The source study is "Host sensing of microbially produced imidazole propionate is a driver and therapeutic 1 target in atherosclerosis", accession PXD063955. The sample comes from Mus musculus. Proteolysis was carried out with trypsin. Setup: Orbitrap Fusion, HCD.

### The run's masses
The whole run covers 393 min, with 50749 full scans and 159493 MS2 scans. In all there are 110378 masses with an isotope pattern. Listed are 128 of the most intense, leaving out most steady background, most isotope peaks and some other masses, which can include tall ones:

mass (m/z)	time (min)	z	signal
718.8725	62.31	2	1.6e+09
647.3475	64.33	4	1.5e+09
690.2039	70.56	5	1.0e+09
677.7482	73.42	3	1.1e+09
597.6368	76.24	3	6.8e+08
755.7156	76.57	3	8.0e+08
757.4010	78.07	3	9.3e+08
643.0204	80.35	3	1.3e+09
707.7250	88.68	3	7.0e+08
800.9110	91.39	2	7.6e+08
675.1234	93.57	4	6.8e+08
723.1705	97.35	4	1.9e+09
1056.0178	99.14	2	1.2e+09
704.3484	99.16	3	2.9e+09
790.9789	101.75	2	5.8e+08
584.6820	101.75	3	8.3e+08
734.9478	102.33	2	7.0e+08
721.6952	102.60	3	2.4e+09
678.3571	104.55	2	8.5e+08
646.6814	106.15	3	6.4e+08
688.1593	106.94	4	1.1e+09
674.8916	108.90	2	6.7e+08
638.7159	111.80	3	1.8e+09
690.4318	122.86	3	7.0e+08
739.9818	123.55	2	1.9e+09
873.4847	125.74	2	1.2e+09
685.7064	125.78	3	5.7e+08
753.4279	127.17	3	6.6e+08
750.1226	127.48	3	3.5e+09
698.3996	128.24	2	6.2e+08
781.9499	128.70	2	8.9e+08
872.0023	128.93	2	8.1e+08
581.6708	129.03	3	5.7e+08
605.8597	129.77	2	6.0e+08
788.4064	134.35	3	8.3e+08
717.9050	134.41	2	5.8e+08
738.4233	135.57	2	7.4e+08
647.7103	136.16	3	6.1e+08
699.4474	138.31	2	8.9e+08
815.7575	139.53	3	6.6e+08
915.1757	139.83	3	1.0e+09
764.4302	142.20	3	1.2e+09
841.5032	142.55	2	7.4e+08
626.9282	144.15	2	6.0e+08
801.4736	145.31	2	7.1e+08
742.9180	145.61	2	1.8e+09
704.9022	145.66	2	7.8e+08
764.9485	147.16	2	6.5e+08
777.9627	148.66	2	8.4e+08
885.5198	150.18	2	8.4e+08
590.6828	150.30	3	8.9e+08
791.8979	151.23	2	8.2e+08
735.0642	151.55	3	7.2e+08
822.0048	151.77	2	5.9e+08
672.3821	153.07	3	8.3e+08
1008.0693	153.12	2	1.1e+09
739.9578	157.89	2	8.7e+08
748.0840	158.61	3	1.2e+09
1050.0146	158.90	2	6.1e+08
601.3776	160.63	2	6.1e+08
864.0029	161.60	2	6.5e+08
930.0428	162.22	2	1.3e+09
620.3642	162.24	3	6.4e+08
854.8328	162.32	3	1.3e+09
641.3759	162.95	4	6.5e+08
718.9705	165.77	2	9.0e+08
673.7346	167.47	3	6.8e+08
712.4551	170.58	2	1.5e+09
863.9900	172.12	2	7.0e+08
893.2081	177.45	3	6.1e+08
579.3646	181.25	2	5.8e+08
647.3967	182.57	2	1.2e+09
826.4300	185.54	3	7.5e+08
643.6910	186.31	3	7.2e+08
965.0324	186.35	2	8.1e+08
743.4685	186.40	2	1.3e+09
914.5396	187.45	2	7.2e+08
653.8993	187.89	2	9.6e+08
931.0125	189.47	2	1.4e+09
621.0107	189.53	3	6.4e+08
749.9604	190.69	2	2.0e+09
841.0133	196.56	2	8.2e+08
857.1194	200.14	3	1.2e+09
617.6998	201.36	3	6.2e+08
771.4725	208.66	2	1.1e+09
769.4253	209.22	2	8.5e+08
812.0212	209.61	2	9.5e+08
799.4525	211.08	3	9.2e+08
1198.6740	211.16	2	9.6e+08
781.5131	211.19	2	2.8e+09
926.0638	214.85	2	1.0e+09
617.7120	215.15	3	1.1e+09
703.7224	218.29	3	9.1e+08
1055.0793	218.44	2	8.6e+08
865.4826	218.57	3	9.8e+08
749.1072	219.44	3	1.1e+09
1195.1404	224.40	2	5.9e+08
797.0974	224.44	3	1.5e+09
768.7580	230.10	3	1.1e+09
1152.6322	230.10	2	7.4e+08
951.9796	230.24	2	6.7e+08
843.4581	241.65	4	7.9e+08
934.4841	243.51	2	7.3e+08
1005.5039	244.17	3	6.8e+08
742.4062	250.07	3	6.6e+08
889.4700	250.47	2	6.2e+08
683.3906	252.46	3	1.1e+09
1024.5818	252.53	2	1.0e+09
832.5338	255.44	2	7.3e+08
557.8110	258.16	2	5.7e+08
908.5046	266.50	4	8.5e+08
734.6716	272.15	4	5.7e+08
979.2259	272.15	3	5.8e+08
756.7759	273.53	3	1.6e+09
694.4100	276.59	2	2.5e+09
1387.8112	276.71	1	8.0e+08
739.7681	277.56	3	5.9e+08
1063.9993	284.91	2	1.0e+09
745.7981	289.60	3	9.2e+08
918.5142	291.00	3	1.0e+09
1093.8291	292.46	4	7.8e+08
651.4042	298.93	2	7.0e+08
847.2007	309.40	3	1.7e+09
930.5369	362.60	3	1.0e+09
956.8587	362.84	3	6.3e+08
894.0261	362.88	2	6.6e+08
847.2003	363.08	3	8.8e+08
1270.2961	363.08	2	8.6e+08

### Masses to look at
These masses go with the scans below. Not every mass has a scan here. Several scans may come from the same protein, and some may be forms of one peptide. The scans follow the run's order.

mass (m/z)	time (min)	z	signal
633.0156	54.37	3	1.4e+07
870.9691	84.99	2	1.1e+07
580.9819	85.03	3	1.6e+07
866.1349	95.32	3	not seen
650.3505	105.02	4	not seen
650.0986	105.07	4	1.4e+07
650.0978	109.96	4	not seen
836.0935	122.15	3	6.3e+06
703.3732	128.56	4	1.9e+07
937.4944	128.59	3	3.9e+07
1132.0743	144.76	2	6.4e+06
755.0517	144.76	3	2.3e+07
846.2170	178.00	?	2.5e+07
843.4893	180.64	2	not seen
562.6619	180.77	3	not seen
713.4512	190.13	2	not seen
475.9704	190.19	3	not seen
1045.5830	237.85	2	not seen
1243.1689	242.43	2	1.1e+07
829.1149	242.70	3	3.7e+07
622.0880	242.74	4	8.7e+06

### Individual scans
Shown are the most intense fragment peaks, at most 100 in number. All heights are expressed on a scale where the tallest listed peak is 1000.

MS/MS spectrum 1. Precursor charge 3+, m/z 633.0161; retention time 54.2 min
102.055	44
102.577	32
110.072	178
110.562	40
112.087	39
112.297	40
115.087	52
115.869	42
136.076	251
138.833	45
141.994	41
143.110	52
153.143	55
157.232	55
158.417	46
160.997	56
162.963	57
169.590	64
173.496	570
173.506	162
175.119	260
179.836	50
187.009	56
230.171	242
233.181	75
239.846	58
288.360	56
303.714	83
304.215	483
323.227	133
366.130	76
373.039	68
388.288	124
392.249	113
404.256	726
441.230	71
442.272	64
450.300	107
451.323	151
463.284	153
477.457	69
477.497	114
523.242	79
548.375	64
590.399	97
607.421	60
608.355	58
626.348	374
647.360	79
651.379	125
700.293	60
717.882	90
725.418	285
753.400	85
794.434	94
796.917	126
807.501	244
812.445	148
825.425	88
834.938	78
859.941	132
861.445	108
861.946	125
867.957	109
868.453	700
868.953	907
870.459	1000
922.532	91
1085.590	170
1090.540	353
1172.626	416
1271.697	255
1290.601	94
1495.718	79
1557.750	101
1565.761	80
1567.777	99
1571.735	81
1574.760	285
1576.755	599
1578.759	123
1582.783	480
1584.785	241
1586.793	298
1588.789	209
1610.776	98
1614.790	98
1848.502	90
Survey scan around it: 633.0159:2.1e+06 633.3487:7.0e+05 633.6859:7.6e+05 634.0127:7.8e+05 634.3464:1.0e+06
Explained peaks: 175.119 y1; 607.421 y2; 304.215 y2^2; 807.501 y4; 404.256 y4^2; 922.532 y5; 1085.590 y6; 1172.626 y7; 1271.697 y8; 717.882 y9^2; 753.400 y10^2; 392.249 b1; 463.284 b2; 626.348 b3; 725.418 b4; 812.445 b5; 1090.540 b7; 590.399 y2-NH3; 794.434 b5-H2O; 366.130 internal-SYD; 102.055 immonium E; 112.087 immonium R-NH3; 136.076 immonium Y
First choice: [TMTpro]-SAYVSYDAEK[TMTpro]R - 0.99
From: Transmembrane protein 106B (Tmem106b, Q80X71)

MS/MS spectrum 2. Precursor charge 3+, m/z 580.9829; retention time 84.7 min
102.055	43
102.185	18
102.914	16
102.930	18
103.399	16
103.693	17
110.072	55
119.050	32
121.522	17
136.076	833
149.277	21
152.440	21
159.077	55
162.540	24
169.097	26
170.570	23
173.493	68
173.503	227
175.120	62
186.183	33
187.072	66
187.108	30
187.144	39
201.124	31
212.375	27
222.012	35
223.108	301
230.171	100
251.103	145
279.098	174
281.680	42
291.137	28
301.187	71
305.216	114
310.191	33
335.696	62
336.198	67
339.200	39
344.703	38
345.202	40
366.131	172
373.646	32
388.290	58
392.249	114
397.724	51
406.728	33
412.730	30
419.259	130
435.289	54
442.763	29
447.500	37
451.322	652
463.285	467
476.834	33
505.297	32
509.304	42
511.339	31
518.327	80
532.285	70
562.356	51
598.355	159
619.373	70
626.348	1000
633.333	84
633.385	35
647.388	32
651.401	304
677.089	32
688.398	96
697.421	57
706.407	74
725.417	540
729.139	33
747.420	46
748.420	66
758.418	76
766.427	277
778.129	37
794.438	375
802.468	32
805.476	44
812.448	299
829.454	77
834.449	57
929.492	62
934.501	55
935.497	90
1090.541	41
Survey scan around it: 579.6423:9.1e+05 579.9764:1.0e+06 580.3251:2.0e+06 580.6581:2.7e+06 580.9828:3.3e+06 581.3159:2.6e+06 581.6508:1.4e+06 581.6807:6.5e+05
Compared with scan 1, the neutral mass is about 156.10 Da lighter. Shared peaks include that scan's b1, b2, b3, b4, b5 and b7. Moved by the same mass: scan 1's y2 to 451.322 (y1 here), y4 to 651.401 (y3 here), y5 to 766.427 (y4 here), y6 to 929.492 (y5 here).
Explained peaks: 451.322 y1; 651.401 y3; 766.427 y4; 929.492 y5; 392.249 b1; 463.285 b2; 626.348 b3; 725.417 b4; 812.448 b5; 1090.541 b7; 562.356 y2-H2O; 281.680 y2-H2O^2; 633.385 y3-H2O; 748.420 y4-H2O; 794.438 b5-H2O; 435.289 a2; 598.355 a3; 697.421 a4; 159.077 internal-DA-CO; 169.097 internal-VS-H2O; 187.072 internal-DA; 187.108 internal-VS; 223.108 internal-SY-CO; 251.103 internal-SY; 279.098 internal-YD; 366.131 internal-SYD; 102.055 immonium E; 136.076 immonium Y; 305.216 whole tag
First choice: [TMTpro]-SAYVSYDAEK[TMTpro] - 0.99
From: Transmembrane protein 106B (Tmem106b, Q80X71)
Probably co-isolated: [TMTpro]-NVTSVTSLTTQQR, 3+, precursor 580.33. Ions: 175.120 y1; 518.327 b2; 532.285 y4; 619.373 b3; 633.333 y5; 706.407 b4; 805.476 b5; 934.501 y8

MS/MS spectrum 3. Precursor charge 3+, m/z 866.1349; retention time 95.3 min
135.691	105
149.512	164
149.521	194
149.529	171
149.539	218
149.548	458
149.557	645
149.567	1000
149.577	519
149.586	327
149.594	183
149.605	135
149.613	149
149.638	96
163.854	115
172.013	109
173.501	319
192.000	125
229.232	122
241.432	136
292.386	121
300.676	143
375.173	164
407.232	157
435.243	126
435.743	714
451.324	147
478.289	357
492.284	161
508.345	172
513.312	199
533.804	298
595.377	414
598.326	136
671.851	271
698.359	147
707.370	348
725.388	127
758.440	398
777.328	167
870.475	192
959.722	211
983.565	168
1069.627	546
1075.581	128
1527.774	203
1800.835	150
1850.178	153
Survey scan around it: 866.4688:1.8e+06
Explained peaks: 451.324 y1; 508.345 y2; 595.377 y3; 758.440 y4; 1069.627 y7; 513.312 b2; 300.676 b3^2; 407.232 b5^2; 870.475 b6; 435.743 b6^2; 983.565 b7; 492.284 b7^2; 671.851 b10^2; 707.370 b11^2; 1527.774 b12; 533.804 b8-H2O^2; 598.326 b9-H2O^2; 698.359 b11-H2O^2
First choice: [TMTpro]-AHSVNGITEEANPTIYSGK[TMTpro] - 0.99
From: Cold shock domain-containing protein E1 (Csde1, Q91W50)

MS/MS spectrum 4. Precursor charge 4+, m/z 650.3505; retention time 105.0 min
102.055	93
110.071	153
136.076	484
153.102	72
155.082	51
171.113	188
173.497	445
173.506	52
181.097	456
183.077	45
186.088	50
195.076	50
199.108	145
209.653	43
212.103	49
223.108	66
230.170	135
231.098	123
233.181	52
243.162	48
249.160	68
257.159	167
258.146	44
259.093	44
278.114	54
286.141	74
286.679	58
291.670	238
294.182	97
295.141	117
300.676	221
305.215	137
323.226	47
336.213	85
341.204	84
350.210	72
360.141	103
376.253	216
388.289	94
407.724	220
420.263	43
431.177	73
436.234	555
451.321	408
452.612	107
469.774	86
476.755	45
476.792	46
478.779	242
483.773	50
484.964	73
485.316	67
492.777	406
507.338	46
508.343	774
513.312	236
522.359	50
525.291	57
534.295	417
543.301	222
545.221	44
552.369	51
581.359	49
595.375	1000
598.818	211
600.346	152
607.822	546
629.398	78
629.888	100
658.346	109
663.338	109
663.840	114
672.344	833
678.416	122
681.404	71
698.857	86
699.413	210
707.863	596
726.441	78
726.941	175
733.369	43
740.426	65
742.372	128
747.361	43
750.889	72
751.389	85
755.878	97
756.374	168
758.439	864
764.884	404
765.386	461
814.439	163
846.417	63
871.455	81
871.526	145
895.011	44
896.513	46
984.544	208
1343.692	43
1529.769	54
Explained peaks: 451.321 y1; 508.343 y2; 595.375 y3; 758.439 y4; 871.526 y5; 376.253 b1; 513.312 b2; 257.159 b2^2; 600.346 b3; 300.676 b3^2; 699.413 b4; 350.210 b4^2; 814.439 b5; 407.724 b5^2; 871.455 b6; 436.234 b6^2; 984.544 b7; 492.777 b7^2; 543.301 b8^2; 607.822 b9^2; 1343.692 b10; 672.344 b10^2; 707.863 b11^2; 764.884 b12^2; 740.426 y4-H2O; 291.670 b3-H2O^2; 681.404 b4-H2O; 341.204 b4-H2O^2; 483.773 b7-H2O^2; 534.295 b8-H2O^2; 598.818 b9-H2O^2; 663.338 b10-H2O^2; 698.857 b11-H2O^2; 755.878 b12-H2O^2; 756.374 b12-NH3^2; 485.316 a2; 171.113 internal-GI; 181.097 internal-PT-H2O; 186.088 internal-AN; 199.108 internal-PT; 212.103 internal-NP; 231.098 internal-TE; 259.093 internal-EE; 286.141 internal-N[Deamidated]GI; 360.141 internal-TEE; 431.177 internal-TEEA; 102.055 immonium E; 110.071 immonium H; 136.076 immonium Y; 305.215 whole tag; 663.840 b10-H2O^2 M+1; 765.386 b12^2 M+1
First choice: [TMTpro]-AHSVN[Deamidated]GITEEANPTIYSGK[TMTpro] via the M+1 peak - 0.90
From: Cold shock domain-containing protein E1 (Csde1, Q91W50)

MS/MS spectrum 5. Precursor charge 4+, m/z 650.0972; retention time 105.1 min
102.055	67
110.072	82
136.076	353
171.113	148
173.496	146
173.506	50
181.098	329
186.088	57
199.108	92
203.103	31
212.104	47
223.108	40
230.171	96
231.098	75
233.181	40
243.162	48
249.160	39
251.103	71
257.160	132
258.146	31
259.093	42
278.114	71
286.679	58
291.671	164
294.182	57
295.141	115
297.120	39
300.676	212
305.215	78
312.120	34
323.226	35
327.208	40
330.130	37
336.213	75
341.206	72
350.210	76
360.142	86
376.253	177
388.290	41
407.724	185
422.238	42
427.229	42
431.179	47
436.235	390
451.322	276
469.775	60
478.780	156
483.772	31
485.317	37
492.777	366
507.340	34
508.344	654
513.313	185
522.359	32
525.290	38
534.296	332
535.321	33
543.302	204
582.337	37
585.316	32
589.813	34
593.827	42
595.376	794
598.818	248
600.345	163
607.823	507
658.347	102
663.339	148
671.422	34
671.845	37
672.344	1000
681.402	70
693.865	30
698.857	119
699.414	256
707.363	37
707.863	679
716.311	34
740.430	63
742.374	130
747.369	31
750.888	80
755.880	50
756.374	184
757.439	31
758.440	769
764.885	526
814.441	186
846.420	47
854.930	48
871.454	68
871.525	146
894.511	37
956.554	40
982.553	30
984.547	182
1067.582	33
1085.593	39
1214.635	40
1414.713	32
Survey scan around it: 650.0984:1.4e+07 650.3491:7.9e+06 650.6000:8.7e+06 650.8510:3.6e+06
Relative to scan 3, the neutral mass is about 0.98 Da heavier. The peaks in common include that scan's b2, b3^2, y1, y2, y3 and y4. Shifted by that mass, divided by the ion's charge: scan 3's b5^2 to 407.724, b6^2 to 436.235, b7 to 984.547, b7^2 to 492.777, b10^2 to 672.344.
Explained peaks: 451.322 y1; 508.344 y2; 595.376 y3; 758.440 y4; 871.525 y5; 535.321 y7^2; 376.253 b1; 513.313 b2; 257.160 b2^2; 600.345 b3; 300.676 b3^2; 699.414 b4; 350.210 b4^2; 814.441 b5; 407.724 b5^2; 436.235 b6^2; 984.547 b7; 492.777 b7^2; 1085.593 b8; 543.302 b8^2; 1214.635 b9; 607.823 b9^2; 672.344 b10^2; 1414.713 b11; 707.863 b11^2; 764.885 b12^2; 740.430 y4-H2O; 582.337 b3-H2O; 291.671 b3-H2O^2; 681.402 b4-H2O; 341.206 b4-H2O^2; 427.229 b6-H2O^2; 483.772 b7-H2O^2; 1067.582 b8-H2O; 534.296 b8-H2O^2; 598.818 b9-H2O^2; 663.339 b10-H2O^2; 698.857 b11-H2O^2; 755.880 b12-H2O^2; 756.374 b12-NH3^2; 854.930 b14-H2O^2; 485.317 a2; 671.422 a4; 956.554 a7; 171.113 internal-GI; 181.098 internal-PT-H2O; 186.088 internal-AN; 199.108 internal-PT; 203.103 internal-TE-CO; 212.104 internal-NP; 223.108 internal-YS-CO; 231.098 internal-TE; 251.103 internal-YS; 259.093 internal-EE; 312.120 internal-EEA-H2O; 330.130 internal-EEA; 360.142 internal-TEE; 431.179 internal-TEEA; 102.055 immonium E; 110.072 immonium H; 136.076 immonium Y; 305.215 whole tag
First choice: [TMTpro]-AHSVN[Deamidated]GITEEANPTIYSGK[TMTpro] - 0.99
From: Cold shock domain-containing protein E1 (Csde1, Q91W50)

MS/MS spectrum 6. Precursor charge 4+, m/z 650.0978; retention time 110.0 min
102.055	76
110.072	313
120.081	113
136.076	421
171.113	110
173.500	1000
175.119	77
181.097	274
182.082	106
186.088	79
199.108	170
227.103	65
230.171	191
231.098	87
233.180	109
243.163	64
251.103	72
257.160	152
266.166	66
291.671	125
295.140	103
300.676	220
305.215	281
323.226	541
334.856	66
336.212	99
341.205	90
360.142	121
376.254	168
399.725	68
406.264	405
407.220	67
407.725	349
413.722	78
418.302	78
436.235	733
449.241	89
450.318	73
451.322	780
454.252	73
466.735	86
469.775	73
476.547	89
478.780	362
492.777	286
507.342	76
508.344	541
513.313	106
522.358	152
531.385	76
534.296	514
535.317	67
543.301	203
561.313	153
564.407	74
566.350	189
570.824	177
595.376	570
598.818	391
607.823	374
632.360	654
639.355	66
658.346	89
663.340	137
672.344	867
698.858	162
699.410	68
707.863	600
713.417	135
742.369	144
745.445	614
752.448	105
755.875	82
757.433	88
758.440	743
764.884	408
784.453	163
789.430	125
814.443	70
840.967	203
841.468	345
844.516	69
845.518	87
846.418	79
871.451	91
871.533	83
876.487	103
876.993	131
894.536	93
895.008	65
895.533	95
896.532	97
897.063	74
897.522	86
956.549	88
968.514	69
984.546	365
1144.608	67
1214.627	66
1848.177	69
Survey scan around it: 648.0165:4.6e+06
The same precursor as scan 5, but 5 min later. The peaks in common include scan 5's b11^2, b12^2, y1, y2, y3, y4, y5 and y7^2.
Explained peaks: 451.322 y1; 508.344 y2; 595.376 y3; 758.440 y4; 871.533 y5; 535.317 y7^2; 376.254 b1; 513.313 b2; 257.160 b2^2; 300.676 b3^2; 699.410 b4; 814.443 b5; 407.725 b5^2; 436.235 b6^2; 984.546 b7; 492.777 b7^2; 543.301 b8^2; 607.823 b9^2; 672.344 b10^2; 707.863 b11^2; 764.884 b12^2; 291.671 b3-H2O^2; 341.205 b4-H2O^2; 534.296 b8-H2O^2; 598.818 b9-H2O^2; 663.340 b10-H2O^2; 698.858 b11-H2O^2; 755.875 b12-H2O^2; 956.549 a7; 171.113 internal-GI; 181.097 internal-PT-H2O; 186.088 internal-AN; 199.108 internal-PT; 231.098 internal-TE; 251.103 internal-YS; 360.142 internal-TEE; 102.055 immonium E; 110.072 immonium H; 136.076 immonium Y; 305.215 whole tag
First choice: [TMTpro]-AHSVN[Deamidated]GITEEANPTIYSGK[TMTpro] - 0.99
From: Cold shock domain-containing protein E1 (Csde1, Q91W50)

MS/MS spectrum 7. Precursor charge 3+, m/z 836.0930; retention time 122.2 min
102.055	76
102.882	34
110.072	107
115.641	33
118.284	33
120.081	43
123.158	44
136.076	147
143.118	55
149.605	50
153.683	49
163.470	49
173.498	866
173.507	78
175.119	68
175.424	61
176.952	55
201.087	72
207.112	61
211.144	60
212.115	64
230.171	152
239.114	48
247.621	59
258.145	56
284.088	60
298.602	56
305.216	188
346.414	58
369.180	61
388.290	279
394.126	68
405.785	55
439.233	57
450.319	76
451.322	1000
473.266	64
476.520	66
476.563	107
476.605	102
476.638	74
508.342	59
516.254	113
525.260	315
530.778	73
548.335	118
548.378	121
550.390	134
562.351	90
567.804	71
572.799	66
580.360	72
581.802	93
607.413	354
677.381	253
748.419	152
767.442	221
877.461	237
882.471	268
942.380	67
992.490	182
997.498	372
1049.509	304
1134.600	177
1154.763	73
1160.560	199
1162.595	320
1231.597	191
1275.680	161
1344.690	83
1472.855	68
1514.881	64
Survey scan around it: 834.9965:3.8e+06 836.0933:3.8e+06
Explained peaks: 451.322 y1; 550.390 y2; 607.413 y3; 767.442 y4; 882.471 y5; 997.498 y6; 1160.560 y7; 1231.597 y8; 1344.690 y9; 548.335 b2; 677.381 b3; 748.419 b4; 877.461 b5; 439.233 b5^2; 992.490 b6; 1049.509 b7; 525.260 b7^2; 1162.595 b8; 581.802 b8^2; 1275.680 b9; 516.254 b7-H2O^2; 572.799 b8-H2O^2; 1134.600 a8; 201.087 internal-EA; 394.126 internal-YDD; 562.351 internal-K[TMTpro]E; 102.055 immonium E; 136.076 immonium Y; 305.216 whole tag
First choice: DK[TMTpro]EAEDGIIAYDDC[Carbamidomethyl]GVK[TMTpro] - 0.98
From: Cold shock domain-containing protein E1 (Csde1, Q91W50)

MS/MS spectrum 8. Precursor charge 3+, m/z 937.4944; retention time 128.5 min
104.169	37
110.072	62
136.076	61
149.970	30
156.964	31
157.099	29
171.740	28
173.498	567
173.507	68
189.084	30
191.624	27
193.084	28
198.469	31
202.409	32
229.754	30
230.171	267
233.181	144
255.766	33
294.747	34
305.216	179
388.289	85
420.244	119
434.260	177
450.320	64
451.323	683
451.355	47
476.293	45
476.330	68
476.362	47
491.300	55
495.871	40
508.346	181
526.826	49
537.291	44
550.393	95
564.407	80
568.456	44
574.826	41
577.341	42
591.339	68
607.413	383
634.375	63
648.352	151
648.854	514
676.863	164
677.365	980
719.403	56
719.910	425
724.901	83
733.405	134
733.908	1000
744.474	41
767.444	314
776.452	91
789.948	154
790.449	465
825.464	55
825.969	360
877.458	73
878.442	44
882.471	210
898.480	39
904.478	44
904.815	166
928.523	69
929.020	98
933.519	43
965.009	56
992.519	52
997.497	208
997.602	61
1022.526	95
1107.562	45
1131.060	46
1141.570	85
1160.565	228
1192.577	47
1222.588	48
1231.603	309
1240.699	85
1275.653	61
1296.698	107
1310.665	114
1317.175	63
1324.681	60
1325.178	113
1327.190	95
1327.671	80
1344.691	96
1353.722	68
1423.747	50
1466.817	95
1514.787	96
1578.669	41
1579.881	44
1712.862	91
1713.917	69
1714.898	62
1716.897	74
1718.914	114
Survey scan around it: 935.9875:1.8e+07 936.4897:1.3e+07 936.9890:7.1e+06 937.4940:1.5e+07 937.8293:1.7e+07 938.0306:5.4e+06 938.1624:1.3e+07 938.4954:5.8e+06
Compared with scan 7, the neutral mass is about 304.20 Da heavier. Shared peaks include that scan's y2, y3, y4, y5, y6, y7, y8 and y9. Moved by the same mass, divided by the ion's charge: that scan's b5^2 to 591.339, b6 to 1296.698, b7 to 1353.722, b7^2 to 677.365, b8 to 1466.817.
Explained peaks: 451.323 y1; 550.393 y2; 607.413 y3; 767.444 y4; 882.471 y5; 997.497 y6; 1160.565 y7; 1231.603 y8; 1344.691 y9; 1514.787 y11; 420.244 b1; 491.300 b3^2; 591.339 b5^2; 1296.698 b6; 648.854 b6^2; 1353.722 b7; 677.365 b7^2; 1466.817 b8; 733.908 b8^2; 1579.881 b9; 790.449 b9^2; 825.969 b10^2; 965.009 b12^2; 1022.526 b13^2; 1131.060 b15^2; 1327.671 y9-NH3; 724.901 b8-H2O^2; 157.099 internal-GV; 136.076 immonium Y; 305.216 whole tag
First choice: [TMTpro]-DK[TMTpro]EAEDGIIAYDDC[Carbamidomethyl]GVK[TMTpro] - 0.99
From: Cold shock domain-containing protein E1 (Csde1, Q91W50)

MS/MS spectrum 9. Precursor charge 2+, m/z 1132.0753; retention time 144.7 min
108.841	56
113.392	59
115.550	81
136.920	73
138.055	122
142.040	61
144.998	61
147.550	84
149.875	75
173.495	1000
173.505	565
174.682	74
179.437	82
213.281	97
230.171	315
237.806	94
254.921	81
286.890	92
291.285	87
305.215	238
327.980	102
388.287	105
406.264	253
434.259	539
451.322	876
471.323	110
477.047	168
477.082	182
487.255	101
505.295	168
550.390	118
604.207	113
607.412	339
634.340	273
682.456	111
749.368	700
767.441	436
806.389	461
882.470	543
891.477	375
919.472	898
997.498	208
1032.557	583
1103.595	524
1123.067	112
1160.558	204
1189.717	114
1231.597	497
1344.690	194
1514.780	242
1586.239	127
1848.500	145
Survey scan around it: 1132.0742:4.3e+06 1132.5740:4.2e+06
Compared with scan 7, the neutral mass is about 243.12 Da lighter. Recurring here: that scan's y2, y3, y4, y5, y6, y7, y8 and y9. Moved by the same mass: scan 7's b3 to 434.259 (b1 here), b4 to 505.295 (b2 here), b5 to 634.340 (b3 here), b6 to 749.368 (b4 here), b7 to 806.389 (b5 here).
Explained peaks: 451.322 y1; 550.390 y2; 607.412 y3; 767.441 y4; 882.470 y5; 997.498 y6; 1160.558 y7; 1231.597 y8; 1344.690 y9; 1514.780 y11; 434.259 b1; 505.295 b2; 634.340 b3; 749.368 b4; 806.389 b5; 919.472 b6; 1032.557 b7; 1103.595 b8; 406.264 a1; 891.477 a6; 1123.067 p-H2O^2; 305.215 whole tag
First choice: [TMTpro]-EAEDGIIAYDDC[Carbamidomethyl]GVK[TMTpro] - 0.99
From: Cold shock domain-containing protein E1 (Csde1, Q91W50)

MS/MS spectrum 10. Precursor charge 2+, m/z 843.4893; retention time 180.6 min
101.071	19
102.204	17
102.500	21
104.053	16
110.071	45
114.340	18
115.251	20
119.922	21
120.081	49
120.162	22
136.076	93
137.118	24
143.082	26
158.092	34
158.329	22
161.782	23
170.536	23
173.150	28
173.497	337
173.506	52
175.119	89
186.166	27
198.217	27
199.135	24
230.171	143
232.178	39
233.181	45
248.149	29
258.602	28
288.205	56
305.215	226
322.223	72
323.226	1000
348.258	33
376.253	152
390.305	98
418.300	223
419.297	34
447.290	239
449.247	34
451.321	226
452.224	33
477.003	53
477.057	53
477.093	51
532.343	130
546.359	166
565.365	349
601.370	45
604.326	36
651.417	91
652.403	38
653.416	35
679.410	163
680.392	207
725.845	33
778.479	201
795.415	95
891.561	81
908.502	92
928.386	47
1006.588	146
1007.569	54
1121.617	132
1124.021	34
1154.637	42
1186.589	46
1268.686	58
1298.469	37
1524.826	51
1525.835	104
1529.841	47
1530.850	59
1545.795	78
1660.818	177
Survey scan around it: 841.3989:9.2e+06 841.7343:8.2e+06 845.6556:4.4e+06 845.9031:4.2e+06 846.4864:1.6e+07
Explained peaks: 451.321 y1; 565.365 y2; 680.392 y3; 795.415 y4; 908.502 y5; 1007.569 y6; 1154.637 y7; 1268.686 y8; 418.300 b1; 532.343 b2; 679.410 b3; 778.479 b4; 891.561 b5; 1006.588 b6; 1121.617 b7; 390.305 a1; 651.417 a3; 120.081 immonium F; 305.215 whole tag
First choice: [TMTpro]-INFVIDN[Deamidated]NK[TMTpro] - 0.99
From: Cold shock domain-containing protein E1 (Csde1, Q91W50)

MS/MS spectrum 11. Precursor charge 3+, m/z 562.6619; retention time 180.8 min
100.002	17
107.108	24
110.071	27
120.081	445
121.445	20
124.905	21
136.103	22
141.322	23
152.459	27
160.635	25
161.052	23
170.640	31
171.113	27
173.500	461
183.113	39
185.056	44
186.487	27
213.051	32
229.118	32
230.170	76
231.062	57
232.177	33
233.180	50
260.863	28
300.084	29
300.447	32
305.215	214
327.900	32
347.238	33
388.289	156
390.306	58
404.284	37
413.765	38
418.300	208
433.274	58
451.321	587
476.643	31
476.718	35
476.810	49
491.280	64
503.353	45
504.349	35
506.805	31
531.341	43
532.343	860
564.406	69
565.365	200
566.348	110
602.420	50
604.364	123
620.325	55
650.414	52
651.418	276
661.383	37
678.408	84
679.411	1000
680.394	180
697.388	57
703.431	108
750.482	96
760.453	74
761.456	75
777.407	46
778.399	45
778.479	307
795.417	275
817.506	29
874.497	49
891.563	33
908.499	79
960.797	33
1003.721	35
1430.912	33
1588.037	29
The same neutral mass as scan 10, at another charge and at about the same time. A modification may sit on another residue here, which would move the fragments between the two sites. Recurring here: that scan's b2, b3, b4, b5, y1, y3, y4 and y5.
Explained peaks: 451.321 y1; 566.348 y2; 680.394 y3; 795.417 y4; 908.499 y5; 418.300 b1; 532.343 b2; 679.411 b3; 778.479 b4; 891.563 b5; 777.407 y4-H2O; 778.399 y4-NH3; 761.456 b4-NH3; 390.306 a1; 504.349 a2; 651.418 a3; 750.482 a4; 229.118 internal-ID; 120.081 immonium F; 305.215 whole tag
First choice: [TMTpro]-INFVIDNN[Deamidated]K[TMTpro] - 0.55 or [TMTpro]-INFVIDN[Deamidated]NK[TMTpro] - 0.40
From: Cold shock domain-containing protein E1 (Csde1, Q91W50)

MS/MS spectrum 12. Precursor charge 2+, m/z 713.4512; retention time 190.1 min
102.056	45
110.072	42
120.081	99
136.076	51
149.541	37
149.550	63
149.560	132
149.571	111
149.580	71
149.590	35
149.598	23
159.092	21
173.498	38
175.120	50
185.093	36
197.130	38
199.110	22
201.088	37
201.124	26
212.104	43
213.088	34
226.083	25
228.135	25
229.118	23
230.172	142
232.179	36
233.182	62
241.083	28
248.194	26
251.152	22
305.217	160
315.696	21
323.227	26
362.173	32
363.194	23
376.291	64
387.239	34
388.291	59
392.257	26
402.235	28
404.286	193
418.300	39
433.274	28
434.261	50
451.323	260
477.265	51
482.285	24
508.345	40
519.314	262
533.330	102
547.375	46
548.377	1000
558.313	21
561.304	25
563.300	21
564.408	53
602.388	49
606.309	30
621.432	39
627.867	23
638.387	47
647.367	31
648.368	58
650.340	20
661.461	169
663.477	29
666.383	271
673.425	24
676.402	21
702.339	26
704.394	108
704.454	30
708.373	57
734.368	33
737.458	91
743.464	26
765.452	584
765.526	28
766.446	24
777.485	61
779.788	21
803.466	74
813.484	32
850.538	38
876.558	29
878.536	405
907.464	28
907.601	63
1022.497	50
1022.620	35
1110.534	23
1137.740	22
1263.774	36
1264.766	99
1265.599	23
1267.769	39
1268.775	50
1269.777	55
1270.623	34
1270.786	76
Explained peaks: 451.323 y1; 548.377 y2; 661.461 y3; 907.601 y5; 1022.620 y6; 404.286 b1; 519.314 b2; 666.383 b3; 765.452 b4; 878.536 b5; 648.368 b3-H2O; 376.291 a1; 638.387 a3; 737.458 a4; 850.538 a5; 704.454 p-H2O^2; 362.173 internal-DFV; 120.081 immonium F; 305.217 whole tag
First choice: [TMTpro]-VDFVIPK[TMTpro] - 0.99
From: Cold shock domain-containing protein E1 (Csde1, Q91W50)
Probably co-isolated: [TMTpro]-QTNLENLDQAFSVAER, 3+, precursor 713.70. Ions: 175.120 y1; 561.304 y5; 708.373 y6; 907.464 y8; 1022.497 y9

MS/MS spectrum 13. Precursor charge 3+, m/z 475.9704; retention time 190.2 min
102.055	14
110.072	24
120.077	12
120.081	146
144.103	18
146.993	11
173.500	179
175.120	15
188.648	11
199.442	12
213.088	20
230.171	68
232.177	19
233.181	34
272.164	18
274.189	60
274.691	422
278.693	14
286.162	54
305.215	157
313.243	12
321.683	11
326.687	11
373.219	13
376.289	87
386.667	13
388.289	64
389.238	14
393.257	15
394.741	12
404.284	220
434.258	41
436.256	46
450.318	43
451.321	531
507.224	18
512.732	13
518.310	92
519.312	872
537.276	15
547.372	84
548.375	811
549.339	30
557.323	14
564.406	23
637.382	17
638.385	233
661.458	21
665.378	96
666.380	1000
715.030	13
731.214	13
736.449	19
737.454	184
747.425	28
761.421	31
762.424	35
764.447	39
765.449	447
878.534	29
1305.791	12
The same neutral mass as scan 12, at another charge and at about the same time. The peaks in common include that scan's b1, b2, b3, b4, b5, y1, y2 and y3.
Explained peaks: 451.321 y1; 548.375 y2; 274.691 y2^2; 661.458 y3; 404.284 b1; 519.312 b2; 666.380 b3; 765.449 b4; 878.534 b5; 376.289 a1; 638.385 a3; 737.454 a4; 120.081 immonium F; 305.215 whole tag
First choice: [TMTpro]-VDFVIPK[TMTpro] - 0.95
From: Cold shock domain-containing protein E1 (Csde1, Q91W50)

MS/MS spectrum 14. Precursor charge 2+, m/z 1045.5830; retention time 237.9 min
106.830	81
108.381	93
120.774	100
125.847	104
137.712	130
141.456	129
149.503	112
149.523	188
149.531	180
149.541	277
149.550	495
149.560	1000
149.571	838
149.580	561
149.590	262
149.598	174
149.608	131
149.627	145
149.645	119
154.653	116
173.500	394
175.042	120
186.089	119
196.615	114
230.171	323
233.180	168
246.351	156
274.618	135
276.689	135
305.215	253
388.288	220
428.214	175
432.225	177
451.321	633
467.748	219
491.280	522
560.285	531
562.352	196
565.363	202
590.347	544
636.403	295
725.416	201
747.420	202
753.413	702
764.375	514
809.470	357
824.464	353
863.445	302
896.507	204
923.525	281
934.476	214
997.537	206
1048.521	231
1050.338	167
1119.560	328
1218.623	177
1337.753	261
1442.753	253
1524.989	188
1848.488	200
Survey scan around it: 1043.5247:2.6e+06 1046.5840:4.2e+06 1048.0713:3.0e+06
Explained peaks: 451.321 y1; 565.363 y2; 636.403 y3; 824.464 y5; 923.525 y6; 1337.753 y10; 491.280 b2; 590.347 b3; 753.413 b4; 997.537 b6; 562.352 a3; 725.416 a4; 305.215 whole tag
First choice: [TMTpro]-GEVYPFGIVGMANK[TMTpro] - 0.99
From: Cold shock domain-containing protein E1 (Csde1, Q91W50)

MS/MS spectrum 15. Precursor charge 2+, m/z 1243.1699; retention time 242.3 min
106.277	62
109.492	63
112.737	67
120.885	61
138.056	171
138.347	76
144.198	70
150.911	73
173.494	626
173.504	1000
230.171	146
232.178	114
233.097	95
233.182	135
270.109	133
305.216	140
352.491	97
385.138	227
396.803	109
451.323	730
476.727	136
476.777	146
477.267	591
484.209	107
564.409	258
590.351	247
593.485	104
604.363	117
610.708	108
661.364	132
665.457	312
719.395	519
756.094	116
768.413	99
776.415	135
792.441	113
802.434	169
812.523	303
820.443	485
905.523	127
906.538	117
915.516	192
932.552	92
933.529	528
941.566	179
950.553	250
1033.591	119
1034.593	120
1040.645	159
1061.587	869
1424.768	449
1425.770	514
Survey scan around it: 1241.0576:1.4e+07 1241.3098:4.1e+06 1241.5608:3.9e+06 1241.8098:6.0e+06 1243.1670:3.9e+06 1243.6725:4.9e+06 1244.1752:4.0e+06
Explained peaks: 451.323 y1; 564.409 y2; 665.457 y3; 812.523 y4; 941.566 y5; 1040.645 y6; 1424.768 y10; 477.267 b2; 590.351 b3; 719.395 b4; 820.443 b5; 933.529 b6; 1061.587 b7; 802.434 b5-H2O; 915.516 b6-H2O; 1033.591 a7; 270.109 internal-PGD; 385.138 internal-PGDD; 484.209 internal-PGDDV; 305.216 whole tag; 1034.593 a7 M+1; 1425.770 y10 M+1
First choice: [TMTpro]-GDLETLQPGDDVEFTIK[TMTpro] - 0.99
From: Cold shock domain-containing protein E1 (Csde1, Q91W50)

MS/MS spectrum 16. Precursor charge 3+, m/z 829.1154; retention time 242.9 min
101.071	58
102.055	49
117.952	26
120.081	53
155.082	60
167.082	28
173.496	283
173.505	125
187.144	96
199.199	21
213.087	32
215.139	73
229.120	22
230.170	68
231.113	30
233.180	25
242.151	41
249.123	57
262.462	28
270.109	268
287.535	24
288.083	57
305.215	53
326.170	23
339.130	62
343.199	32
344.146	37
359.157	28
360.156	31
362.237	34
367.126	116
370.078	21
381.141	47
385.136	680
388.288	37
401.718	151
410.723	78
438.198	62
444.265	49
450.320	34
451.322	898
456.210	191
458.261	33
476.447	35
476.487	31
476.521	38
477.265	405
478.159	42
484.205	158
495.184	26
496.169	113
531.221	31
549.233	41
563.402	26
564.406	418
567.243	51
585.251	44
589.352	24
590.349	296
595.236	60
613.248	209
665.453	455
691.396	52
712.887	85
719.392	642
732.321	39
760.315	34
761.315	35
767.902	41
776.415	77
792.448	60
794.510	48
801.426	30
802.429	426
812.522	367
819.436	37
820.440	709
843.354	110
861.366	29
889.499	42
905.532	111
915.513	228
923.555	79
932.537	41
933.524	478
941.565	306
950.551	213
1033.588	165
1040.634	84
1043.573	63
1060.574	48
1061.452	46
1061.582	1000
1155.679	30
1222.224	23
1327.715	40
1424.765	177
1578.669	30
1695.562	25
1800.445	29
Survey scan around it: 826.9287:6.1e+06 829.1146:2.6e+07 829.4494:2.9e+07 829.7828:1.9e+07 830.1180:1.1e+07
The same neutral mass as scan 15, at another charge. Shared peaks include scan 15's b7, y1, y2, y3, y4, y5, y6 and y10.
Explained peaks: 451.322 y1; 564.406 y2; 665.453 y3; 812.522 y4; 941.565 y5; 1040.634 y6; 1327.715 y9; 1424.765 y10; 712.887 y10^2; 362.237 b1; 477.265 b2; 590.349 b3; 719.392 b4; 820.440 b5; 933.524 b6; 1061.582 b7; 794.510 y4-H2O; 923.555 y5-H2O; 802.429 b5-H2O; 915.513 b6-H2O; 1043.573 b7-H2O; 691.396 a4; 792.448 a5; 905.532 a6; 1033.588 a7; 155.082 internal-PG; 187.144 internal-TL-CO; 215.139 internal-TL; 229.120 internal-DL; 231.113 internal-FT-H2O; 242.151 internal-LQ; 249.123 internal-FT; 270.109 internal-PGD; 288.083 internal-GDD; 343.199 internal-TLQ; 344.146 internal-DVE; 385.136 internal-PGDD; 484.205 internal-PGDDV; 613.248 internal-PGDDVE; 101.071 immonium Q; 102.055 immonium E; 120.081 immonium F; 305.215 whole tag
First choice: [TMTpro]-GDLETLQPGDDVEFTIK[TMTpro] - 0.99
From: Cold shock domain-containing protein E1 (Csde1, Q91W50)

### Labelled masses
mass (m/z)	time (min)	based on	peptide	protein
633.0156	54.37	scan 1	[TMTpro]-SAYVSYDAEK[TMTpro]R	Tmem106b
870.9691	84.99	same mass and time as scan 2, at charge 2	[TMTpro]-SAYVSYDAEK[TMTpro]	Tmem106b
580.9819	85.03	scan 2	[TMTpro]-SAYVSYDAEK[TMTpro]	Tmem106b
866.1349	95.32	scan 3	[TMTpro]-AHSVNGITEEANPTIYSGK[TMTpro]	Csde1
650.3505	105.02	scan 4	[TMTpro]-AHSVN[Deamidated]GITEEANPTIYSGK[TMTpro] via the M+1 peak	Csde1
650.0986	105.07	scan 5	[TMTpro]-AHSVN[Deamidated]GITEEANPTIYSGK[TMTpro]	Csde1
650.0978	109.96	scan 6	[TMTpro]-AHSVN[Deamidated]GITEEANPTIYSGK[TMTpro]	Csde1
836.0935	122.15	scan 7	DK[TMTpro]EAEDGIIAYDDC[Carbamidomethyl]GVK[TMTpro]	Csde1
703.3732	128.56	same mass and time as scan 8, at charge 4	[TMTpro]-DK[TMTpro]EAEDGIIAYDDC[Carbamidomethyl]GVK[TMTpro]	Csde1
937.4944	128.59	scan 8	[TMTpro]-DK[TMTpro]EAEDGIIAYDDC[Carbamidomethyl]GVK[TMTpro]	Csde1
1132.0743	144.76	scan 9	[TMTpro]-EAEDGIIAYDDC[Carbamidomethyl]GVK[TMTpro]	Csde1
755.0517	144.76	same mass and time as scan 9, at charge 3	[TMTpro]-EAEDGIIAYDDC[Carbamidomethyl]GVK[TMTpro]	Csde1
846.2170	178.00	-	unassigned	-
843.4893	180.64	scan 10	[TMTpro]-INFVIDN[Deamidated]NK[TMTpro]	Csde1
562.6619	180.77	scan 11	[TMTpro]-INFVIDNN[Deamidated]K[TMTpro] (site uncertain)	Csde1
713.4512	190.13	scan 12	[TMTpro]-VDFVIPK[TMTpro]	Csde1
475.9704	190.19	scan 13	[TMTpro]-VDFVIPK[TMTpro]	Csde1
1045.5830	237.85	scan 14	[TMTpro]-GEVYPFGIVGMANK[TMTpro]	Csde1
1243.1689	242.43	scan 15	[TMTpro]-GDLETLQPGDDVEFTIK[TMTpro]	Csde1
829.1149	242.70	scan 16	[TMTpro]-GDLETLQPGDDVEFTIK[TMTpro]	Csde1
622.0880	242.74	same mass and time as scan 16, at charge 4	[TMTpro]-GDLETLQPGDDVEFTIK[TMTpro]	Csde1

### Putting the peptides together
- Scans 1 and 2: 2 peptides of Transmembrane protein 106B (Tmem106b, Q80X71). These scans cover residues 131-141 of its 275 residues.
- Scans 3, 4, 5, 6, 7, 8, 9, 10, 11, 12, 13, 14, 15 and 16: 7 peptides of Cold shock domain-containing protein E1 (Csde1, Q91W50). These scans cover residues 158-166, 218-234, 289-295, 451-467, 582-600 and 629-642 of its 798 residues.